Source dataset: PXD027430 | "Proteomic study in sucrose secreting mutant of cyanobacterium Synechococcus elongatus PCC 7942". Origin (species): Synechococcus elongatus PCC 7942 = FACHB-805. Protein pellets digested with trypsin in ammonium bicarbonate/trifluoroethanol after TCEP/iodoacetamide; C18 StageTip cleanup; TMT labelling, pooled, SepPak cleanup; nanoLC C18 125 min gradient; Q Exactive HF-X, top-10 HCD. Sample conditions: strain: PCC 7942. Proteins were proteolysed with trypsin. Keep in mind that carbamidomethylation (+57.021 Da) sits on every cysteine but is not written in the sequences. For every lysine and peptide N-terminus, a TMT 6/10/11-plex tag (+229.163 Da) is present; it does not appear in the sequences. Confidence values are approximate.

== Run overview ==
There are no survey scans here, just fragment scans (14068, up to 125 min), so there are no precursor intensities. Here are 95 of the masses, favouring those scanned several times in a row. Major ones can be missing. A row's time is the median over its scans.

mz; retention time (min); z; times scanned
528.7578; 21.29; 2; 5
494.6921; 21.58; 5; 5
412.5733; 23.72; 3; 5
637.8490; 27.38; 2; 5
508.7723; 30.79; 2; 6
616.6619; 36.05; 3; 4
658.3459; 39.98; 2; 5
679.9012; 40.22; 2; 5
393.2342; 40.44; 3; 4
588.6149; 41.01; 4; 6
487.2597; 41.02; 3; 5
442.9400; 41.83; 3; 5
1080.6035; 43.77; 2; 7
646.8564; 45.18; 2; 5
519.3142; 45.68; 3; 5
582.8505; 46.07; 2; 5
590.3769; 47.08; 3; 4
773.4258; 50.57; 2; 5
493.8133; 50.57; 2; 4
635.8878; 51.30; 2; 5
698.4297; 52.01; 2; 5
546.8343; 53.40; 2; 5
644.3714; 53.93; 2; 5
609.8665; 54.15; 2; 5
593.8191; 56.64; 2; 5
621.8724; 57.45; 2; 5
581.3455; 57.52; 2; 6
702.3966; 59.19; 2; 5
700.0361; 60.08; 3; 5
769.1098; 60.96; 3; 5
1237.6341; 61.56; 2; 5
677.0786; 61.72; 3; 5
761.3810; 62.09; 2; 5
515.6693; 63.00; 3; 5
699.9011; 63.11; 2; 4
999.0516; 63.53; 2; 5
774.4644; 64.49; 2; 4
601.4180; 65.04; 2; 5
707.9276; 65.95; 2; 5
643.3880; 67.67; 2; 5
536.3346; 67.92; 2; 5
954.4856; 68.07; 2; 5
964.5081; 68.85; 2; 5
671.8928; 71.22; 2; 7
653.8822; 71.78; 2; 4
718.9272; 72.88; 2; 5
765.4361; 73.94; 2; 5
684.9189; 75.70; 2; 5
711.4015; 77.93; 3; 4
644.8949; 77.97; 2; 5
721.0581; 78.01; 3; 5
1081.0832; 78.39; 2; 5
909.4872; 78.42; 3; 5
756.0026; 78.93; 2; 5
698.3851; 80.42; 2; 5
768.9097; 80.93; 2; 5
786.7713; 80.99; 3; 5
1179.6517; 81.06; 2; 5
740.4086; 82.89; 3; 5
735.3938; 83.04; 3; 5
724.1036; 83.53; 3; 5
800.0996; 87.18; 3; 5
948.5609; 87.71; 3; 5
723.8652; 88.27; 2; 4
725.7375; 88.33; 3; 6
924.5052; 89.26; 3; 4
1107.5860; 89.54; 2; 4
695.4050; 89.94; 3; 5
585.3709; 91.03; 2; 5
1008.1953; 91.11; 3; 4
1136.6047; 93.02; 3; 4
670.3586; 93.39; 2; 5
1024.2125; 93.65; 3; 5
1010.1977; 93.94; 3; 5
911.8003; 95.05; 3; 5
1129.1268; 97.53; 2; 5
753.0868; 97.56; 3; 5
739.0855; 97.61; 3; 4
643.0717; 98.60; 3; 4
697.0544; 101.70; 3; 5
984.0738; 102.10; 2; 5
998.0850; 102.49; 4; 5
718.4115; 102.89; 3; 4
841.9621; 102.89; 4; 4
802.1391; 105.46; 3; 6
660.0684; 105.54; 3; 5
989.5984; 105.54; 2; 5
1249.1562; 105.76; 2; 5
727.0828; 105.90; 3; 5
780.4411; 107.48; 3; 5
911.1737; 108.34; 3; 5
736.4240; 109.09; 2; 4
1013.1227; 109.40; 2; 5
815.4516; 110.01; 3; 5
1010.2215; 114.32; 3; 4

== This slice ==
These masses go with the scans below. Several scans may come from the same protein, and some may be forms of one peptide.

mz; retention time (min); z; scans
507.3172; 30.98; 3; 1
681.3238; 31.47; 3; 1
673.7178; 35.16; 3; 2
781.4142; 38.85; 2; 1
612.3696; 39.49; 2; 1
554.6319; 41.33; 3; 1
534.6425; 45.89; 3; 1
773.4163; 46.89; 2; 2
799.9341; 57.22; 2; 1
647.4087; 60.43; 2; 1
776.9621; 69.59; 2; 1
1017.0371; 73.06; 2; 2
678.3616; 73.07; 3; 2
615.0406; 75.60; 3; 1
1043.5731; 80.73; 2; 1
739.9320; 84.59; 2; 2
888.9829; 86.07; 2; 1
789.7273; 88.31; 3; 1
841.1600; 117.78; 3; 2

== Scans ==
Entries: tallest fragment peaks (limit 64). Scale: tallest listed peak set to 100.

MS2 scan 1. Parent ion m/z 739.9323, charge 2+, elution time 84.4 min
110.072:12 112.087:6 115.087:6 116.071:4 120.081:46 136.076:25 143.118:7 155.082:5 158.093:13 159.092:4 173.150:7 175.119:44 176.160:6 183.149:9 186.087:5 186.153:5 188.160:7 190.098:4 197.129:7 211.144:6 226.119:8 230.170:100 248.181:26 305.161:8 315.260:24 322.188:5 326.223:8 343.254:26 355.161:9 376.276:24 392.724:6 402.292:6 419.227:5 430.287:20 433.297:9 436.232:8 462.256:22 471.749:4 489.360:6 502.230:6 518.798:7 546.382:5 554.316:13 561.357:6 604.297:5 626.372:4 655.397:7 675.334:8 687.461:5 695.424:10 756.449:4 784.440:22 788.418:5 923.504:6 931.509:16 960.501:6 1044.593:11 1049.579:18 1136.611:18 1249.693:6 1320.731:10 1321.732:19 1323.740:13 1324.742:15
Assigned peaks: y1 175.119 | y2 322.188 | y5 695.424 | y8 1049.579 | y9 1136.611 | b1 343.254 | b2 430.287 | b4 655.397 | b5 784.440 | b6 931.509 | b7 1044.593 | y1-NH3 158.093 | y2-NH3 305.161 | a1 315.260 | a2 402.292 | a5 756.449 | int(PQE) 355.161 | int(PQEF) 502.230 | imm R-NH3 112.087 | imm F 120.081 | cleaved tag 230.170
Top candidate: LSPQEFLIFR [99%]

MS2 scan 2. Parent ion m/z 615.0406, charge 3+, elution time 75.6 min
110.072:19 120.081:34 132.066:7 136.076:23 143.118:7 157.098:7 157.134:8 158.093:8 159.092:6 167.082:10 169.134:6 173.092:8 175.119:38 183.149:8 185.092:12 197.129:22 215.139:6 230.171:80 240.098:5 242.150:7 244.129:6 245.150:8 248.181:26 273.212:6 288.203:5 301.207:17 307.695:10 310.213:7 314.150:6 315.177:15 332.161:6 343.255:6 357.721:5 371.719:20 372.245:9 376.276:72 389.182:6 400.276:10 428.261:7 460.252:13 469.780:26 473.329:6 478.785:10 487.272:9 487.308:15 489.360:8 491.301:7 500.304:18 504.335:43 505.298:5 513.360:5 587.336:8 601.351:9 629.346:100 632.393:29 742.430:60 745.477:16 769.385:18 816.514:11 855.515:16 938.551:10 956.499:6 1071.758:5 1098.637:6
Assigned peaks: y1 376.276 | y2 504.335 | y3 632.393 | y4 745.477 | y5 816.514 | b1 301.207 | b2 372.245 | b3 500.304 | b4 629.346 | b5 742.430 | b6 855.515 | b9 1098.637 | y2-NH3 487.308 | b7-H2O 938.551 | a1 273.212 | a4 601.351 | int(TA) 173.092 | int(LT-H2O) 197.129 | int(LT) 215.139 | int(LQ) 242.150 | int(TAA) 244.129 | cleaved tag 230.171
Top candidate: AAQEILTAALQQK [99%]

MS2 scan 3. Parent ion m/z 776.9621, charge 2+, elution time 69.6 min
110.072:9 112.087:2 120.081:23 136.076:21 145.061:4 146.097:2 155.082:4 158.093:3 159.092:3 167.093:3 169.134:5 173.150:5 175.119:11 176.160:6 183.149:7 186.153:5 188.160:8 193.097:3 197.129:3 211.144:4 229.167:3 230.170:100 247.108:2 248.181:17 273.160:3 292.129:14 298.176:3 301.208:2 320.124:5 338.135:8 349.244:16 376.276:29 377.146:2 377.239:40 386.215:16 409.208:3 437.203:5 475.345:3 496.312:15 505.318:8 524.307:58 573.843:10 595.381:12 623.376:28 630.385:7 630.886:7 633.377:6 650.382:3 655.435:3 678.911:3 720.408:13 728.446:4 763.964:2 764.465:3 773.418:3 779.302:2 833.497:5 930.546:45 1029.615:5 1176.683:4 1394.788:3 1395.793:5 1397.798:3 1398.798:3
Assigned peaks: y1 376.276 | y2 505.318 | y3 633.377 | y4 720.408 | y6 930.546 | y7 1029.615 | y8 1176.683 | b1 377.239 | b2 524.307 | b3 623.376 | a1 349.244 | a2 496.312 | a3 595.381 | int(VP-CO) 169.134 | int(PL-CO) 183.149 | int(VP) 197.129 | int(PL) 211.144 | int(PLS) 298.176 | imm F 120.081 | cleaved tag 230.170
Top candidate: FFVPLSQEK [99%]

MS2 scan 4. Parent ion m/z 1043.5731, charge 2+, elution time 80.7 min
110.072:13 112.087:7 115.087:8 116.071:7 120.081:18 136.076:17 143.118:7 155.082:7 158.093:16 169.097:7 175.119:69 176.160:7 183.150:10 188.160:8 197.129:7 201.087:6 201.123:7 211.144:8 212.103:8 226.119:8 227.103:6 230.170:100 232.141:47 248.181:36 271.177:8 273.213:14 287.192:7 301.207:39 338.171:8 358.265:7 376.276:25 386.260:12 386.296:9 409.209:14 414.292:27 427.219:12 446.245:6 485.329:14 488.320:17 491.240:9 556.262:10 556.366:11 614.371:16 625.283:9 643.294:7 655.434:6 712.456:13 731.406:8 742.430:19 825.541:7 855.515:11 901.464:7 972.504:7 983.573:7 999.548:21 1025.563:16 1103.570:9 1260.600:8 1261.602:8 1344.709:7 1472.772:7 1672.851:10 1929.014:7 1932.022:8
Assigned peaks: y1 175.119 | y2 232.141 | y7 731.406 | y11 1103.570 | y13 1344.709 | y14 1472.772 | y16 1672.851 | b1 301.207 | b2 414.292 | b3 485.329 | b4 614.371 | b5 742.430 | b6 855.515 | b7 983.573 | y1-NH3 158.093 | a1 273.213 | a2 386.296 | imm R-NH3 112.087 | cleaved tag 230.170
Top candidate: AIAEQLQGSVELLASDGR [99%]

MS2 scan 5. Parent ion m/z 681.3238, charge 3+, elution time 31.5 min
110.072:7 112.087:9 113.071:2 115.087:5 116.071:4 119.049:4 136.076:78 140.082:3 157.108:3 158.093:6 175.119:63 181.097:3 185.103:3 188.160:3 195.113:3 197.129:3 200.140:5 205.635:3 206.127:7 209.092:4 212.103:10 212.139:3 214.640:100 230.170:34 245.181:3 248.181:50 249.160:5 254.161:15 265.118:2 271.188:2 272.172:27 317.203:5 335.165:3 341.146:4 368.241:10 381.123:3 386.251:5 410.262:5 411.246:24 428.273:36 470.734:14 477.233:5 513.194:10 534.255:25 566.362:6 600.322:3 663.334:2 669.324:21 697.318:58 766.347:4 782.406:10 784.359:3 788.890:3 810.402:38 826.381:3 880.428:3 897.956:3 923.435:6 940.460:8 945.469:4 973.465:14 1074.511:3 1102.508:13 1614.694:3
Assigned peaks: y1 175.119 | y3 428.273 | y3++ 214.640 | y5 600.322 | y8 940.460 | y8++ 470.734 | b1 317.203 | b2 477.233 | b3 534.255 | b4 697.318 | b5 810.402 | b6 973.465 | b7 1102.508 | b12 1614.694 | y1-H2O 157.108 | y1-NH3 158.093 | y3-H2O 410.262 | y3-NH3 411.246 | y3-NH3++ 206.127 | y7-NH3 826.381 | y8-NH3 923.435 | a4 669.324 | a5 782.406 | a6 945.469 | a7 1074.511 | int(PN) 212.103 | int(PR) 254.161 | int(EPN) 341.146 | int(CGY) 381.123 | int(PNEGD) 513.194 | imm R-NH3 112.087 | imm Y 136.076 | cleaved tag 230.170
Top candidate: SCGYIYEPNEGDPRR [99%]

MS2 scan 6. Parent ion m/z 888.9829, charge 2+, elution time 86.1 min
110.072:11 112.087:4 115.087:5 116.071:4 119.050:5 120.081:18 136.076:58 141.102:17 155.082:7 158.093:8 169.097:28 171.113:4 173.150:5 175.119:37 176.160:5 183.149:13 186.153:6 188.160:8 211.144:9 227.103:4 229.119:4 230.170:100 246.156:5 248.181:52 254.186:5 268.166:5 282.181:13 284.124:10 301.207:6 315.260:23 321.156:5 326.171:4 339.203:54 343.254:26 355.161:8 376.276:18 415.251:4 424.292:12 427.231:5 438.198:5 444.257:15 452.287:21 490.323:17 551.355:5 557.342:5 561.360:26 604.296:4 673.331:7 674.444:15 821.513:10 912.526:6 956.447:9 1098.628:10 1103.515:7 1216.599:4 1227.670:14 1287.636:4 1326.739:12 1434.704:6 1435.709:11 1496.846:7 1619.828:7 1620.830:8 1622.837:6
Assigned peaks: y1 175.119 | y5 673.331 | y8 956.447 | y9 1103.515 | y10 1216.599 | y11 1287.636 | y12 1434.704 | b1 343.254 | b2 490.323 | b3 561.360 | b4 674.444 | b5 821.513 | y1-NH3 158.093 | y2-NH3 321.156 | a1 315.260 | int(PGE) 284.124 | int(PGEA) 355.161 | imm R-NH3 112.087 | imm F 120.081 | imm Y 136.076 | cleaved tag 230.170 | y12 iso1 1435.709
Top candidate: IFAIFPGEATYYR [99%]

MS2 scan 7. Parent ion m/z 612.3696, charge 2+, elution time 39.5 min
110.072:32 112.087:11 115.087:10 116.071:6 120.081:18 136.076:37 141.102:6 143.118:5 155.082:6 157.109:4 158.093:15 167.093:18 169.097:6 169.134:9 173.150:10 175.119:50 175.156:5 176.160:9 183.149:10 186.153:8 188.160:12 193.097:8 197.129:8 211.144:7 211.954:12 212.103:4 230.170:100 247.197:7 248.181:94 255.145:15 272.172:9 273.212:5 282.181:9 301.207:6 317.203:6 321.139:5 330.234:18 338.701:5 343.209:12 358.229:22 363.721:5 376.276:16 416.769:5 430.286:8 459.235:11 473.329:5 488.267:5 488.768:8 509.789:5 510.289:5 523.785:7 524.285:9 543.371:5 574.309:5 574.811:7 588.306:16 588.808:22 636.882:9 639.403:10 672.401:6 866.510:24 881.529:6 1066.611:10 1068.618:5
Assigned peaks: y1 175.119 | y2 272.172 | y3 343.209 | y8 866.510 | b1 358.229 | b4 639.403 | b6 881.529 | y1-H2O 157.109 | y1-NH3 158.093 | y2-NH3 255.145 | a1 330.234 | int(PIA) 282.181 | imm R-NH3 112.087 | cleaved tag 230.170
Top candidate: QPIAIEAPR [99%]

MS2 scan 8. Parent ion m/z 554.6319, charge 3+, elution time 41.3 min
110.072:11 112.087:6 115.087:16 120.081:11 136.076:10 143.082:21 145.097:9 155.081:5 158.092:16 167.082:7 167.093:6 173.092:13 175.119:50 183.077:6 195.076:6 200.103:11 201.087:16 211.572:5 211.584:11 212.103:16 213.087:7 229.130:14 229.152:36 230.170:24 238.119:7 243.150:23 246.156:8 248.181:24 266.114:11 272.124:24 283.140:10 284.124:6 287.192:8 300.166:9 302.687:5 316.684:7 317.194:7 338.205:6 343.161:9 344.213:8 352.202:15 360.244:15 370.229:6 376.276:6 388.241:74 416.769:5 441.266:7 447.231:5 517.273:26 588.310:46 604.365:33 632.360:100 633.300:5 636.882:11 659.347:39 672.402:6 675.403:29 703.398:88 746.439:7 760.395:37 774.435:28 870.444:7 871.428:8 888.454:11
Assigned peaks: y1 175.119 | y2 246.156 | y3 317.194 | y5 517.273 | y6 588.310 | y7 659.347 | y8 760.395 | y9 888.454 | b1 287.192 | b2 388.241 | b4 632.360 | b5 703.398 | b6 774.435 | y1-NH3 158.092 | y2-NH3 229.130 | y3-NH3 300.166 | y9-H2O 870.444 | y9-NH3 871.428 | b2-H2O 370.229 | a2 360.244 | a4 604.365 | a5 675.403 | a6 746.439 | int(AA-CO) 115.087 | int(AA) 143.082 | int(TA-CO) 145.097 | int(TA-H2O) 155.081 | int(TA) 173.092 | int(AE-H2O) 183.077 | int(AQ) 200.103 | int(AE) 201.087 | int(AAE) 272.124 | int(AAEA) 343.161 | imm R-NH3 112.087 | imm F 120.081 | cleaved tag 230.170
Top candidate: GTPFAAQTAAEAAAR [99%]

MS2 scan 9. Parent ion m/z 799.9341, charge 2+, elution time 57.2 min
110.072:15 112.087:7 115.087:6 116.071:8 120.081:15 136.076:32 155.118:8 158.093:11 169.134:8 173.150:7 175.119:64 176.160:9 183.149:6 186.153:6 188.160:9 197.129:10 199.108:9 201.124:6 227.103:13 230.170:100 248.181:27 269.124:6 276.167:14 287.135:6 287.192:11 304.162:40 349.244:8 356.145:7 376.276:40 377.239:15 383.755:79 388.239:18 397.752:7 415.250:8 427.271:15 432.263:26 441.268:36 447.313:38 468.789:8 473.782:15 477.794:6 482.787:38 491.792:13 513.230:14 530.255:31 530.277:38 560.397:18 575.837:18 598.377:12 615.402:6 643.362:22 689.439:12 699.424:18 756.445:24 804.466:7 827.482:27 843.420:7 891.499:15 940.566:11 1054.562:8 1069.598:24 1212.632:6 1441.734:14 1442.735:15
Assigned peaks: y1 175.119 | y2 304.162 | y4 530.255 | y7 843.420 | b1 287.192 | b2 415.250 | b3 530.277 | b4 643.362 | b5 756.445 | b6 827.482 | b7 940.566 | y1-NH3 158.093 | y2-NH3 287.135 | y4-NH3 513.230 | int(EPE) 356.145 | imm R-NH3 112.087 | cleaved tag 230.170
Top candidate: GQDLLALEPEER [99%]

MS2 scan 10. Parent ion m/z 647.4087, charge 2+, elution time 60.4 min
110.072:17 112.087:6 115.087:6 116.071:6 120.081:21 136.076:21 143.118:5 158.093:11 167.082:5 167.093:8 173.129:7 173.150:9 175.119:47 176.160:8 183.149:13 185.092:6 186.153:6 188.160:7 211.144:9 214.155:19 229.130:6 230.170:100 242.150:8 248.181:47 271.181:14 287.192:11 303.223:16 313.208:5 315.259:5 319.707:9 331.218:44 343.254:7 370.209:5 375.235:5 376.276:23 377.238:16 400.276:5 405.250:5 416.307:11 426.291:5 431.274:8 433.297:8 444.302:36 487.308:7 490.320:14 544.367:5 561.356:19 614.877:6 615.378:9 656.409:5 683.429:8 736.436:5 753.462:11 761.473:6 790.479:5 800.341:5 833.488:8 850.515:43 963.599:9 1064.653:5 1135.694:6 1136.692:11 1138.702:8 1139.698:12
Assigned peaks: y1 175.119 | y6 656.409 | y7 753.462 | y7++ 377.238 | y8 850.515 | y9 963.599 | b1 331.218 | b2 444.302 | y1-NH3 158.093 | y2-NH3 229.130 | y7-NH3 736.436 | y8-NH3 833.488 | b2-H2O 426.291 | a1 303.223 | a2 416.307 | int(LPPP) 405.250 | imm R-NH3 112.087 | cleaved tag 230.170
Top candidate: TLPPPLSLAR [99%]

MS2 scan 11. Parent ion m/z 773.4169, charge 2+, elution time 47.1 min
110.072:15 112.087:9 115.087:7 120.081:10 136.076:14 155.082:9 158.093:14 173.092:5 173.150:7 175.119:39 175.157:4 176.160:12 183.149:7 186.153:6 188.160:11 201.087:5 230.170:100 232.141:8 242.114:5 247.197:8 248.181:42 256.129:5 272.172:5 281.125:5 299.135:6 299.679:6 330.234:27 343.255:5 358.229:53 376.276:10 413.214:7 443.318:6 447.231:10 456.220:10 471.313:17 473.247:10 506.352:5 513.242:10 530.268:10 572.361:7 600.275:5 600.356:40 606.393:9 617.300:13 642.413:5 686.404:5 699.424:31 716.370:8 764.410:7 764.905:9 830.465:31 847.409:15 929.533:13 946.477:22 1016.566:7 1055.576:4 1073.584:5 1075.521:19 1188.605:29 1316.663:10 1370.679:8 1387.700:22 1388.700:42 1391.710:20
Assigned peaks: y1 175.119 | y2 232.141 | y5 473.247 | y6 530.268 | y7 617.300 | y8 716.370 | y9 847.409 | y10 946.477 | y11 1075.521 | y12 1188.605 | b1 358.229 | b2 471.313 | b3 600.356 | b4 699.424 | b5 830.465 | b6 929.533 | b7 1016.566 | b8 1073.584 | y1-NH3 158.093 | y5-NH3 456.220 | y6-NH3 513.242 | y7-NH3 600.275 | b8-H2O 1055.576 | a1 330.234 | a2 443.318 | a3 572.361 | prec-H2O++ 764.410 | prec-NH3++ 764.905 | int(GP) 155.082 | int(SGP) 242.114 | int(SGPG) 299.135 | imm R-NH3 112.087 | cleaved tag 230.170
Top candidate: QLEVMVSGPGSGR [99%]

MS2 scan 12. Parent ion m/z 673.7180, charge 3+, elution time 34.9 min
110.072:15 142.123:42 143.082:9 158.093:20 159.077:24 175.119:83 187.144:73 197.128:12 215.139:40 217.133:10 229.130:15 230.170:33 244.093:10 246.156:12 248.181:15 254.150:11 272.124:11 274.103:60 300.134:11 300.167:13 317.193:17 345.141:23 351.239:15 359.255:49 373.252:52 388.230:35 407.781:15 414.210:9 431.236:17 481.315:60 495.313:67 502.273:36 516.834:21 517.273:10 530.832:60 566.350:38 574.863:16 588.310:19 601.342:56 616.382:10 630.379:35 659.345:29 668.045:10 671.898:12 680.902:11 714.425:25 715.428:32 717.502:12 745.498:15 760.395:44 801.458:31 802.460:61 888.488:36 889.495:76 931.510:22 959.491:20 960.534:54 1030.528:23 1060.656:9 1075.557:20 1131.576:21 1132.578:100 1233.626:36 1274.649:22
Compared with scan 8, this peptide measures about 357.26 Da heavier. Recurring here: that scan's y1, y2, y3, y5, y6, y7 and y8. Shifted by that mass: that scan's b2 to 745.498 (b3 here), b5 to 1060.656 (b6 here).
Assigned peaks: y1 175.119 | y2 246.156 | y3 317.193 | y4 388.230 | y5 517.273 | y6 588.310 | y7 659.345 | y8 760.395 | y10 959.491 | y11 1030.528 | y13 1274.649 | b3 745.498 | b3++ 373.252 | b5++ 495.313 | b6 1060.656 | b6++ 530.832 | b7++ 566.350 | b8++ 630.379 | b9++ 680.902 | y1-NH3 158.093 | y2-NH3 229.130 | y3-NH3 300.167 | b9-H2O++ 671.898 | a3 717.502 | prec-NH3+++ 668.045 | int(AAE) 272.124 | cleaved tag 230.170
Top candidate: KGTPFAAQTAAEAAAR [99%]

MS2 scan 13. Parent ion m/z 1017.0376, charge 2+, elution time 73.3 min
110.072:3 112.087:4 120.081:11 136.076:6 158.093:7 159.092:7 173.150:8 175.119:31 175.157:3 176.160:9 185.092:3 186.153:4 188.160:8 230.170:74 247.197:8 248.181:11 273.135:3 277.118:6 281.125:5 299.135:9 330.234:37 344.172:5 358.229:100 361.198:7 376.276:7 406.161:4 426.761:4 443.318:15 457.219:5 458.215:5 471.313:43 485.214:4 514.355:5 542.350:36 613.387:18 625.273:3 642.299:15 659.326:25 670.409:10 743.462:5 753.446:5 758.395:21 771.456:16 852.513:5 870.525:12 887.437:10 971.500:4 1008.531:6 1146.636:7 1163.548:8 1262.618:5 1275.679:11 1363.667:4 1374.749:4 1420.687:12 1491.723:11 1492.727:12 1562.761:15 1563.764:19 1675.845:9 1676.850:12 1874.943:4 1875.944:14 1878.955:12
Assigned peaks: y1 175.119 | y2 361.198 | y5 659.326 | y6 758.395 | y7 887.437 | y9 1163.548 | y10 1262.618 | y11 1363.667 | y12 1420.687 | y13 1491.723 | y14 1562.761 | y15 1675.845 | b1 358.229 | b2 471.313 | b3 542.350 | b4 613.387 | b5 670.409 | b6 771.456 | b7 870.525 | b9 1146.636 | b10 1275.679 | b11 1374.749 | y1-NH3 158.093 | y2-NH3 344.172 | y3-NH3 458.215 | y5-NH3 642.299 | b6-H2O 753.446 | b7-H2O 852.513 | a1 330.234 | a2 443.318 | a3 514.355 | a6 743.462 | prec-NH3++ 1008.531 | int(PS) 185.092 | int(FE) 277.118 | int(PSN-H2O) 281.125 | int(PSN) 299.135 | int(FEE) 406.161 | int(PSNW) 485.214 | imm R-NH3 112.087 | imm F 120.081 | imm W 159.092 | cleaved tag 230.170 | y13 iso1 1492.727 | y14 iso1 1563.764 | y15 iso1 1676.850
Top candidate: QIAAGTVFEEVPSNWR [99%]

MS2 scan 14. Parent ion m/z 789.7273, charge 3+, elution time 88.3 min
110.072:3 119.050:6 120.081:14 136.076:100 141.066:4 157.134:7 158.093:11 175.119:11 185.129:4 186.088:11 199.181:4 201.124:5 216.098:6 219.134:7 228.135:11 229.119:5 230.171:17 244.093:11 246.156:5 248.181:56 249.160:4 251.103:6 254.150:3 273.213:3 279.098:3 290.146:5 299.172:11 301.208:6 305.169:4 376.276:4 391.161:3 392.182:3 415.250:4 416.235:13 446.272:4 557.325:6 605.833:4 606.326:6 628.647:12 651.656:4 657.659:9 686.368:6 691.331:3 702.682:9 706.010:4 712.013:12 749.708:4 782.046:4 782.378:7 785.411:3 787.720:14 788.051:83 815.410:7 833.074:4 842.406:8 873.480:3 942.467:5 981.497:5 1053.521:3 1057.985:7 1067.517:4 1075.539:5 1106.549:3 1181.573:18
Assigned peaks: y1 175.119 | y2 246.156 | y9 1106.549 | b1 301.208 | b4 557.325 | b5 686.368 | b6 815.410 | y1-NH3 158.093 | a1 273.213 | imm F 120.081 | cleaved tag 230.171
Top candidate: AAGQEELDAFDFQELVEAR [90%]

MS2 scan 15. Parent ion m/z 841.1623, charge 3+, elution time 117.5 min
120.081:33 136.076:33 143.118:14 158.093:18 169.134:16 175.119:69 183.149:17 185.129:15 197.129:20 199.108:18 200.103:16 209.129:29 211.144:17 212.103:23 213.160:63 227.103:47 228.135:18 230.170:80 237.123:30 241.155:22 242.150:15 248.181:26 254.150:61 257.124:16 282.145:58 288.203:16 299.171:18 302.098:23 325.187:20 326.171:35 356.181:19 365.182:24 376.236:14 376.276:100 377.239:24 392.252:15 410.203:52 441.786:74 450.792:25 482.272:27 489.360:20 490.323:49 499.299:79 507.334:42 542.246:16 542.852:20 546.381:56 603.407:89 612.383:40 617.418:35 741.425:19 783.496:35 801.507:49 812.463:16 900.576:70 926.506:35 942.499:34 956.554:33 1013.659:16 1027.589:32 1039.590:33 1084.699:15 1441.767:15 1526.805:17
Assigned peaks: y1 175.119 | y2 288.203 | y4 499.299 | y5 612.383 | y6 741.425 | y7 812.463 | y8 926.506 | y9 1039.590 | b1 377.239 | b2 490.323 | b3 603.407 | b5 801.507 | b6 900.576 | b7 1013.659 | b8 1084.699 | y1-NH3 158.093 | y4-NH3 482.272 | b5-H2O 783.496 | int(LNA) 299.171 | int(LPN) 325.187 | imm F 120.081 | cleaved tag 230.170
Top candidate: FLLPTVLAAAQQLNAELPNLR [99%]

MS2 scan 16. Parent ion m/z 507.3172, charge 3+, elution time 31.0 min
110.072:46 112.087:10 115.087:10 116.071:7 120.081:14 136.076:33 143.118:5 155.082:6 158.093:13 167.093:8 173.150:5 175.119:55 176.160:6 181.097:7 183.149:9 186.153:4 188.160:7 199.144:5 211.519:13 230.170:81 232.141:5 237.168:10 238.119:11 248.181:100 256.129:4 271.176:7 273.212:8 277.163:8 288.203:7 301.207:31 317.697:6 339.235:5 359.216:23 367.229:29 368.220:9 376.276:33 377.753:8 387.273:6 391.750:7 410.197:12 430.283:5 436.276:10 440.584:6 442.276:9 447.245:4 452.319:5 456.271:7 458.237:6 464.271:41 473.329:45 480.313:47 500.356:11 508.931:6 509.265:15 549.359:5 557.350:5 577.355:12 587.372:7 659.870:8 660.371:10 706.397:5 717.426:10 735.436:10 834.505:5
Assigned peaks: y1 376.276 | y2 473.329 | y2++ 237.168 | y3 587.372 | b1 367.229 | b2 480.313 | b4++ 317.697 | b5 735.436 | b5++ 368.220 | b6 834.505 | b5-H2O 717.426 | b5-H2O++ 359.216 | a1 339.235 | a2 452.319 | int(PGT-H2O) 238.119 | int(PGT) 256.129 | imm H 110.072 | cleaved tag 230.170
Top candidate: HIPGTVVNPK [99%]

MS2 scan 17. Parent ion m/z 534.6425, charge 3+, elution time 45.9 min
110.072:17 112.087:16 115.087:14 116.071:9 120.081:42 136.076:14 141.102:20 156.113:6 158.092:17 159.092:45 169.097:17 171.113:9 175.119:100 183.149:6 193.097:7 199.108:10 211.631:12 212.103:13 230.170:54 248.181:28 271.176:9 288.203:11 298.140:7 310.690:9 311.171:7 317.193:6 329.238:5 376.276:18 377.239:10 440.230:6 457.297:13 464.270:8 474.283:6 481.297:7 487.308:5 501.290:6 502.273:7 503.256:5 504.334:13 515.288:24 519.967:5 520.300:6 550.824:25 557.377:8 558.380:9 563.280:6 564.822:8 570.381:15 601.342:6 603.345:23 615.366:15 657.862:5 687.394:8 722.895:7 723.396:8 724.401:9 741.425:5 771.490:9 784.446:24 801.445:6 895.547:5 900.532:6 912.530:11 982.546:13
Assigned peaks: y1 175.119 | y2 288.203 | y3 474.283 | y5 687.394 | y6 784.446 | y8 982.546 | b1 377.239 | b2 464.270 | b3++ 310.690 | b7++ 515.288 | b8++ 564.822 | b9++ 657.862 | y1-NH3 158.092 | y2-NH3 271.176 | b3-NH3 603.345 | b5-NH3 801.445 | int(PT-CO) 171.113 | int(PT) 199.108 | int(PN) 212.103 | int(PNV) 311.171 | imm R-NH3 112.087 | imm F 120.081 | imm W 159.092 | cleaved tag 230.170
Top candidate: FSRPTPNVWLR [99%]

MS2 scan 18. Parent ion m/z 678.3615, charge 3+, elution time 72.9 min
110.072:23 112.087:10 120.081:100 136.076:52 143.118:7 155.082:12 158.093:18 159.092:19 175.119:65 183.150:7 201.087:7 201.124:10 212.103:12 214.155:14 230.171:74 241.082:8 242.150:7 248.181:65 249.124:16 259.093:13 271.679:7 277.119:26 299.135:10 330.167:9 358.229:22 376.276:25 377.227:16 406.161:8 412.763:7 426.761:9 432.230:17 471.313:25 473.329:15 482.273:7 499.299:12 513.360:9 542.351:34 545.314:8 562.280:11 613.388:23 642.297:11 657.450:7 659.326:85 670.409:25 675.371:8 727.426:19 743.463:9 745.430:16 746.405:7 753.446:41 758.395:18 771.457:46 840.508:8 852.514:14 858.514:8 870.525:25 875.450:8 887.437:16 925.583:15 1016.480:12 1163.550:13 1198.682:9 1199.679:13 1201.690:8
The same neutral mass as scan 13, at another charge and at about the same time. The peaks in common include scan 13's b5, b6, b7, y1, y5, y6, y7 and y9.
Assigned peaks: y1 175.119 | y5 659.326 | y5++ 330.167 | y6 758.395 | y7 887.437 | y8 1016.480 | y9 1163.550 | b1 358.229 | b2 471.313 | b3 542.351 | b4 613.388 | b5 670.409 | b6 771.457 | b7 870.525 | y1-NH3 158.093 | y5-NH3 642.297 | b6-H2O 753.446 | b7-H2O 852.514 | a6 743.463 | int(TV) 201.124 | int(EE-H2O) 241.082 | int(FE-CO) 249.124 | int(EE) 259.093 | int(FE) 277.119 | int(PSN) 299.135 | int(FEE) 406.161 | imm R-NH3 112.087 | imm F 120.081 | imm W 159.092 | cleaved tag 230.171
Top candidate: QIAAGTVFEEVPSNWR [99%]

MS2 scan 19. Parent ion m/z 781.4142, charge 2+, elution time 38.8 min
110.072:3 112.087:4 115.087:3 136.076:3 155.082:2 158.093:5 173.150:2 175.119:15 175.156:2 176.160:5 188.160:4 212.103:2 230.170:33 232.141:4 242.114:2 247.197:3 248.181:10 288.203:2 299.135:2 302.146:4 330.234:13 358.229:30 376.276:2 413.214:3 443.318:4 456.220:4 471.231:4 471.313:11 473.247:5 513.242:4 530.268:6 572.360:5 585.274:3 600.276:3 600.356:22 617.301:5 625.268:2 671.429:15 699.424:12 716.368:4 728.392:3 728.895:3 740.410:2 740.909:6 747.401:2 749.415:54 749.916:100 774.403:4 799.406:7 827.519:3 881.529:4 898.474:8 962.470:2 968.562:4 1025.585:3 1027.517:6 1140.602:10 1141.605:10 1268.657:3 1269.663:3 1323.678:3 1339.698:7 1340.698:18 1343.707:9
Compared with scan 11, this peptide measures about 15.99 Da heavier. Recurring here: that scan's b3, b4, y1, y2, y5, y6, y7 and y8. Moved by the same mass: that scan's y10 to 962.470.
Assigned peaks: y1 175.119 | y2 232.141 | y5 473.247 | y6 530.268 | y7 617.301 | y8 716.368 | y10 962.470 | b1 358.229 | b2 471.313 | b3 600.356 | b4 699.424 | y1-NH3 158.093 | y3-NH3 302.146 | y5-NH3 456.220 | y6-NH3 513.242 | y7-NH3 600.276 | y9-CH4SO 799.406 | y10-CH4SO 898.474 | y11-CH4SO 1027.517 | y12-CH4SO 1140.602 | b6-CH4SO 881.529 | b7-CH4SO 968.562 | b8-CH4SO 1025.585 | a1 330.234 | a2 443.318 | a3 572.360 | a4 671.429 | prec-CH4SO++ 749.415 | int(GPG) 212.103 | int(SGP) 242.114 | int(SGPG) 299.135 | imm R-NH3 112.087 | cleaved tag 230.170 | y12-CH4SO iso1 1141.605
Top candidate: QLEVM[+15.9949]VSGPGSGR [99%]

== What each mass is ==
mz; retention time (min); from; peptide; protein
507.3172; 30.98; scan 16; HIPGTVVNPK; Deoxycytidine triphosphate deaminase (Q31LY9)
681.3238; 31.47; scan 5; SCGYIYEPNEGDPRR; rubR
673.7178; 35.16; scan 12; KGTPFAAQTAAEAAAR; rpsK
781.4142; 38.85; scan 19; QLEVM[+15.9949]VSGPGSGR; rpsK
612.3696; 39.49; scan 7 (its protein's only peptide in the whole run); QPIAIEAPR; ccmO (rests on one peptide)
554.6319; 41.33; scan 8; GTPFAAQTAAEAAAR; rpsK
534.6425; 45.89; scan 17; FSRPTPNVWLR; ndhO
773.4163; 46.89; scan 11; QLEVMVSGPGSGR; rpsK
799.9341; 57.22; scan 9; GQDLLALEPEER; Iron-regulated ABC transporter ATPase subunit SufC (Q31MF3)
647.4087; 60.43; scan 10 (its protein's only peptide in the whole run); TLPPPLSLAR; Cell wall hydrolase/autolysin (Q31LA5) (rests on one peptide)
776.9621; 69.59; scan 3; FFVPLSQEK; Lipid-A-disaccharide synthase (Q31PQ7)
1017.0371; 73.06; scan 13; QIAAGTVFEEVPSNWR; rubR
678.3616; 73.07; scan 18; QIAAGTVFEEVPSNWR; rubR
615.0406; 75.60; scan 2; AAQEILTAALQQK; Lipid-A-disaccharide synthase (Q31PQ7)
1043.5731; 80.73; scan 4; AIAEQLQGSVELLASDGR; ndhO
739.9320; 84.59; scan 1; LSPQEFLIFR; Deoxycytidine triphosphate deaminase (Q31LY9)
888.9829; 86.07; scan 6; IFAIFPGEATYYR; Lipid-A-disaccharide synthase (Q31PQ7)
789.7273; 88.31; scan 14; AAGQEELDAFDFQELVEAR; Iron-regulated ABC transporter ATPase subunit SufC (Q31MF3)
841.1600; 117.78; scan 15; FLLPTVLAAAQQLNAELPNLR; Lipid-A-disaccharide synthase (Q31PQ7)

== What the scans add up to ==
- Scans 1 and 16: 2 peptides of Deoxycytidine triphosphate deaminase (Synpcc7942_1900, Q31LY9). These scans cover residues 47-66 of its 193 residues.
- Scans 2, 3, 6 and 15: 4 peptides of Lipid-A-disaccharide synthase (Synpcc7942_0932, Q31PQ7). These scans cover residues 148-160, 212-241 and 380-392 of its 399 residues.
- Scans 4 and 17: 2 peptides of NAD(P)H-quinone oxidoreductase subunit O (ndhO, Q8GIT3). These scans cover residues 13-30 and 54-64 of its 72 residues.
- Scans 5, 13 and 18: 2 peptides of Rubredoxin (rubR, Q8KPP5). These scans cover residues 45-75 of its 138 residues.
- Scans 8, 11, 12 and 19: 3 peptides of Small ribosomal subunit protein uS11 (rpsK, Q31L29). These scans cover residues 58-73 and 82-94 of its 130 residues.
- Scans 9 and 14: 2 peptides of Iron-regulated ABC transporter ATPase subunit SufC (Synpcc7942_1736, Q31MF3). These scans cover residues 72-83 and 117-135 of its 261 residues.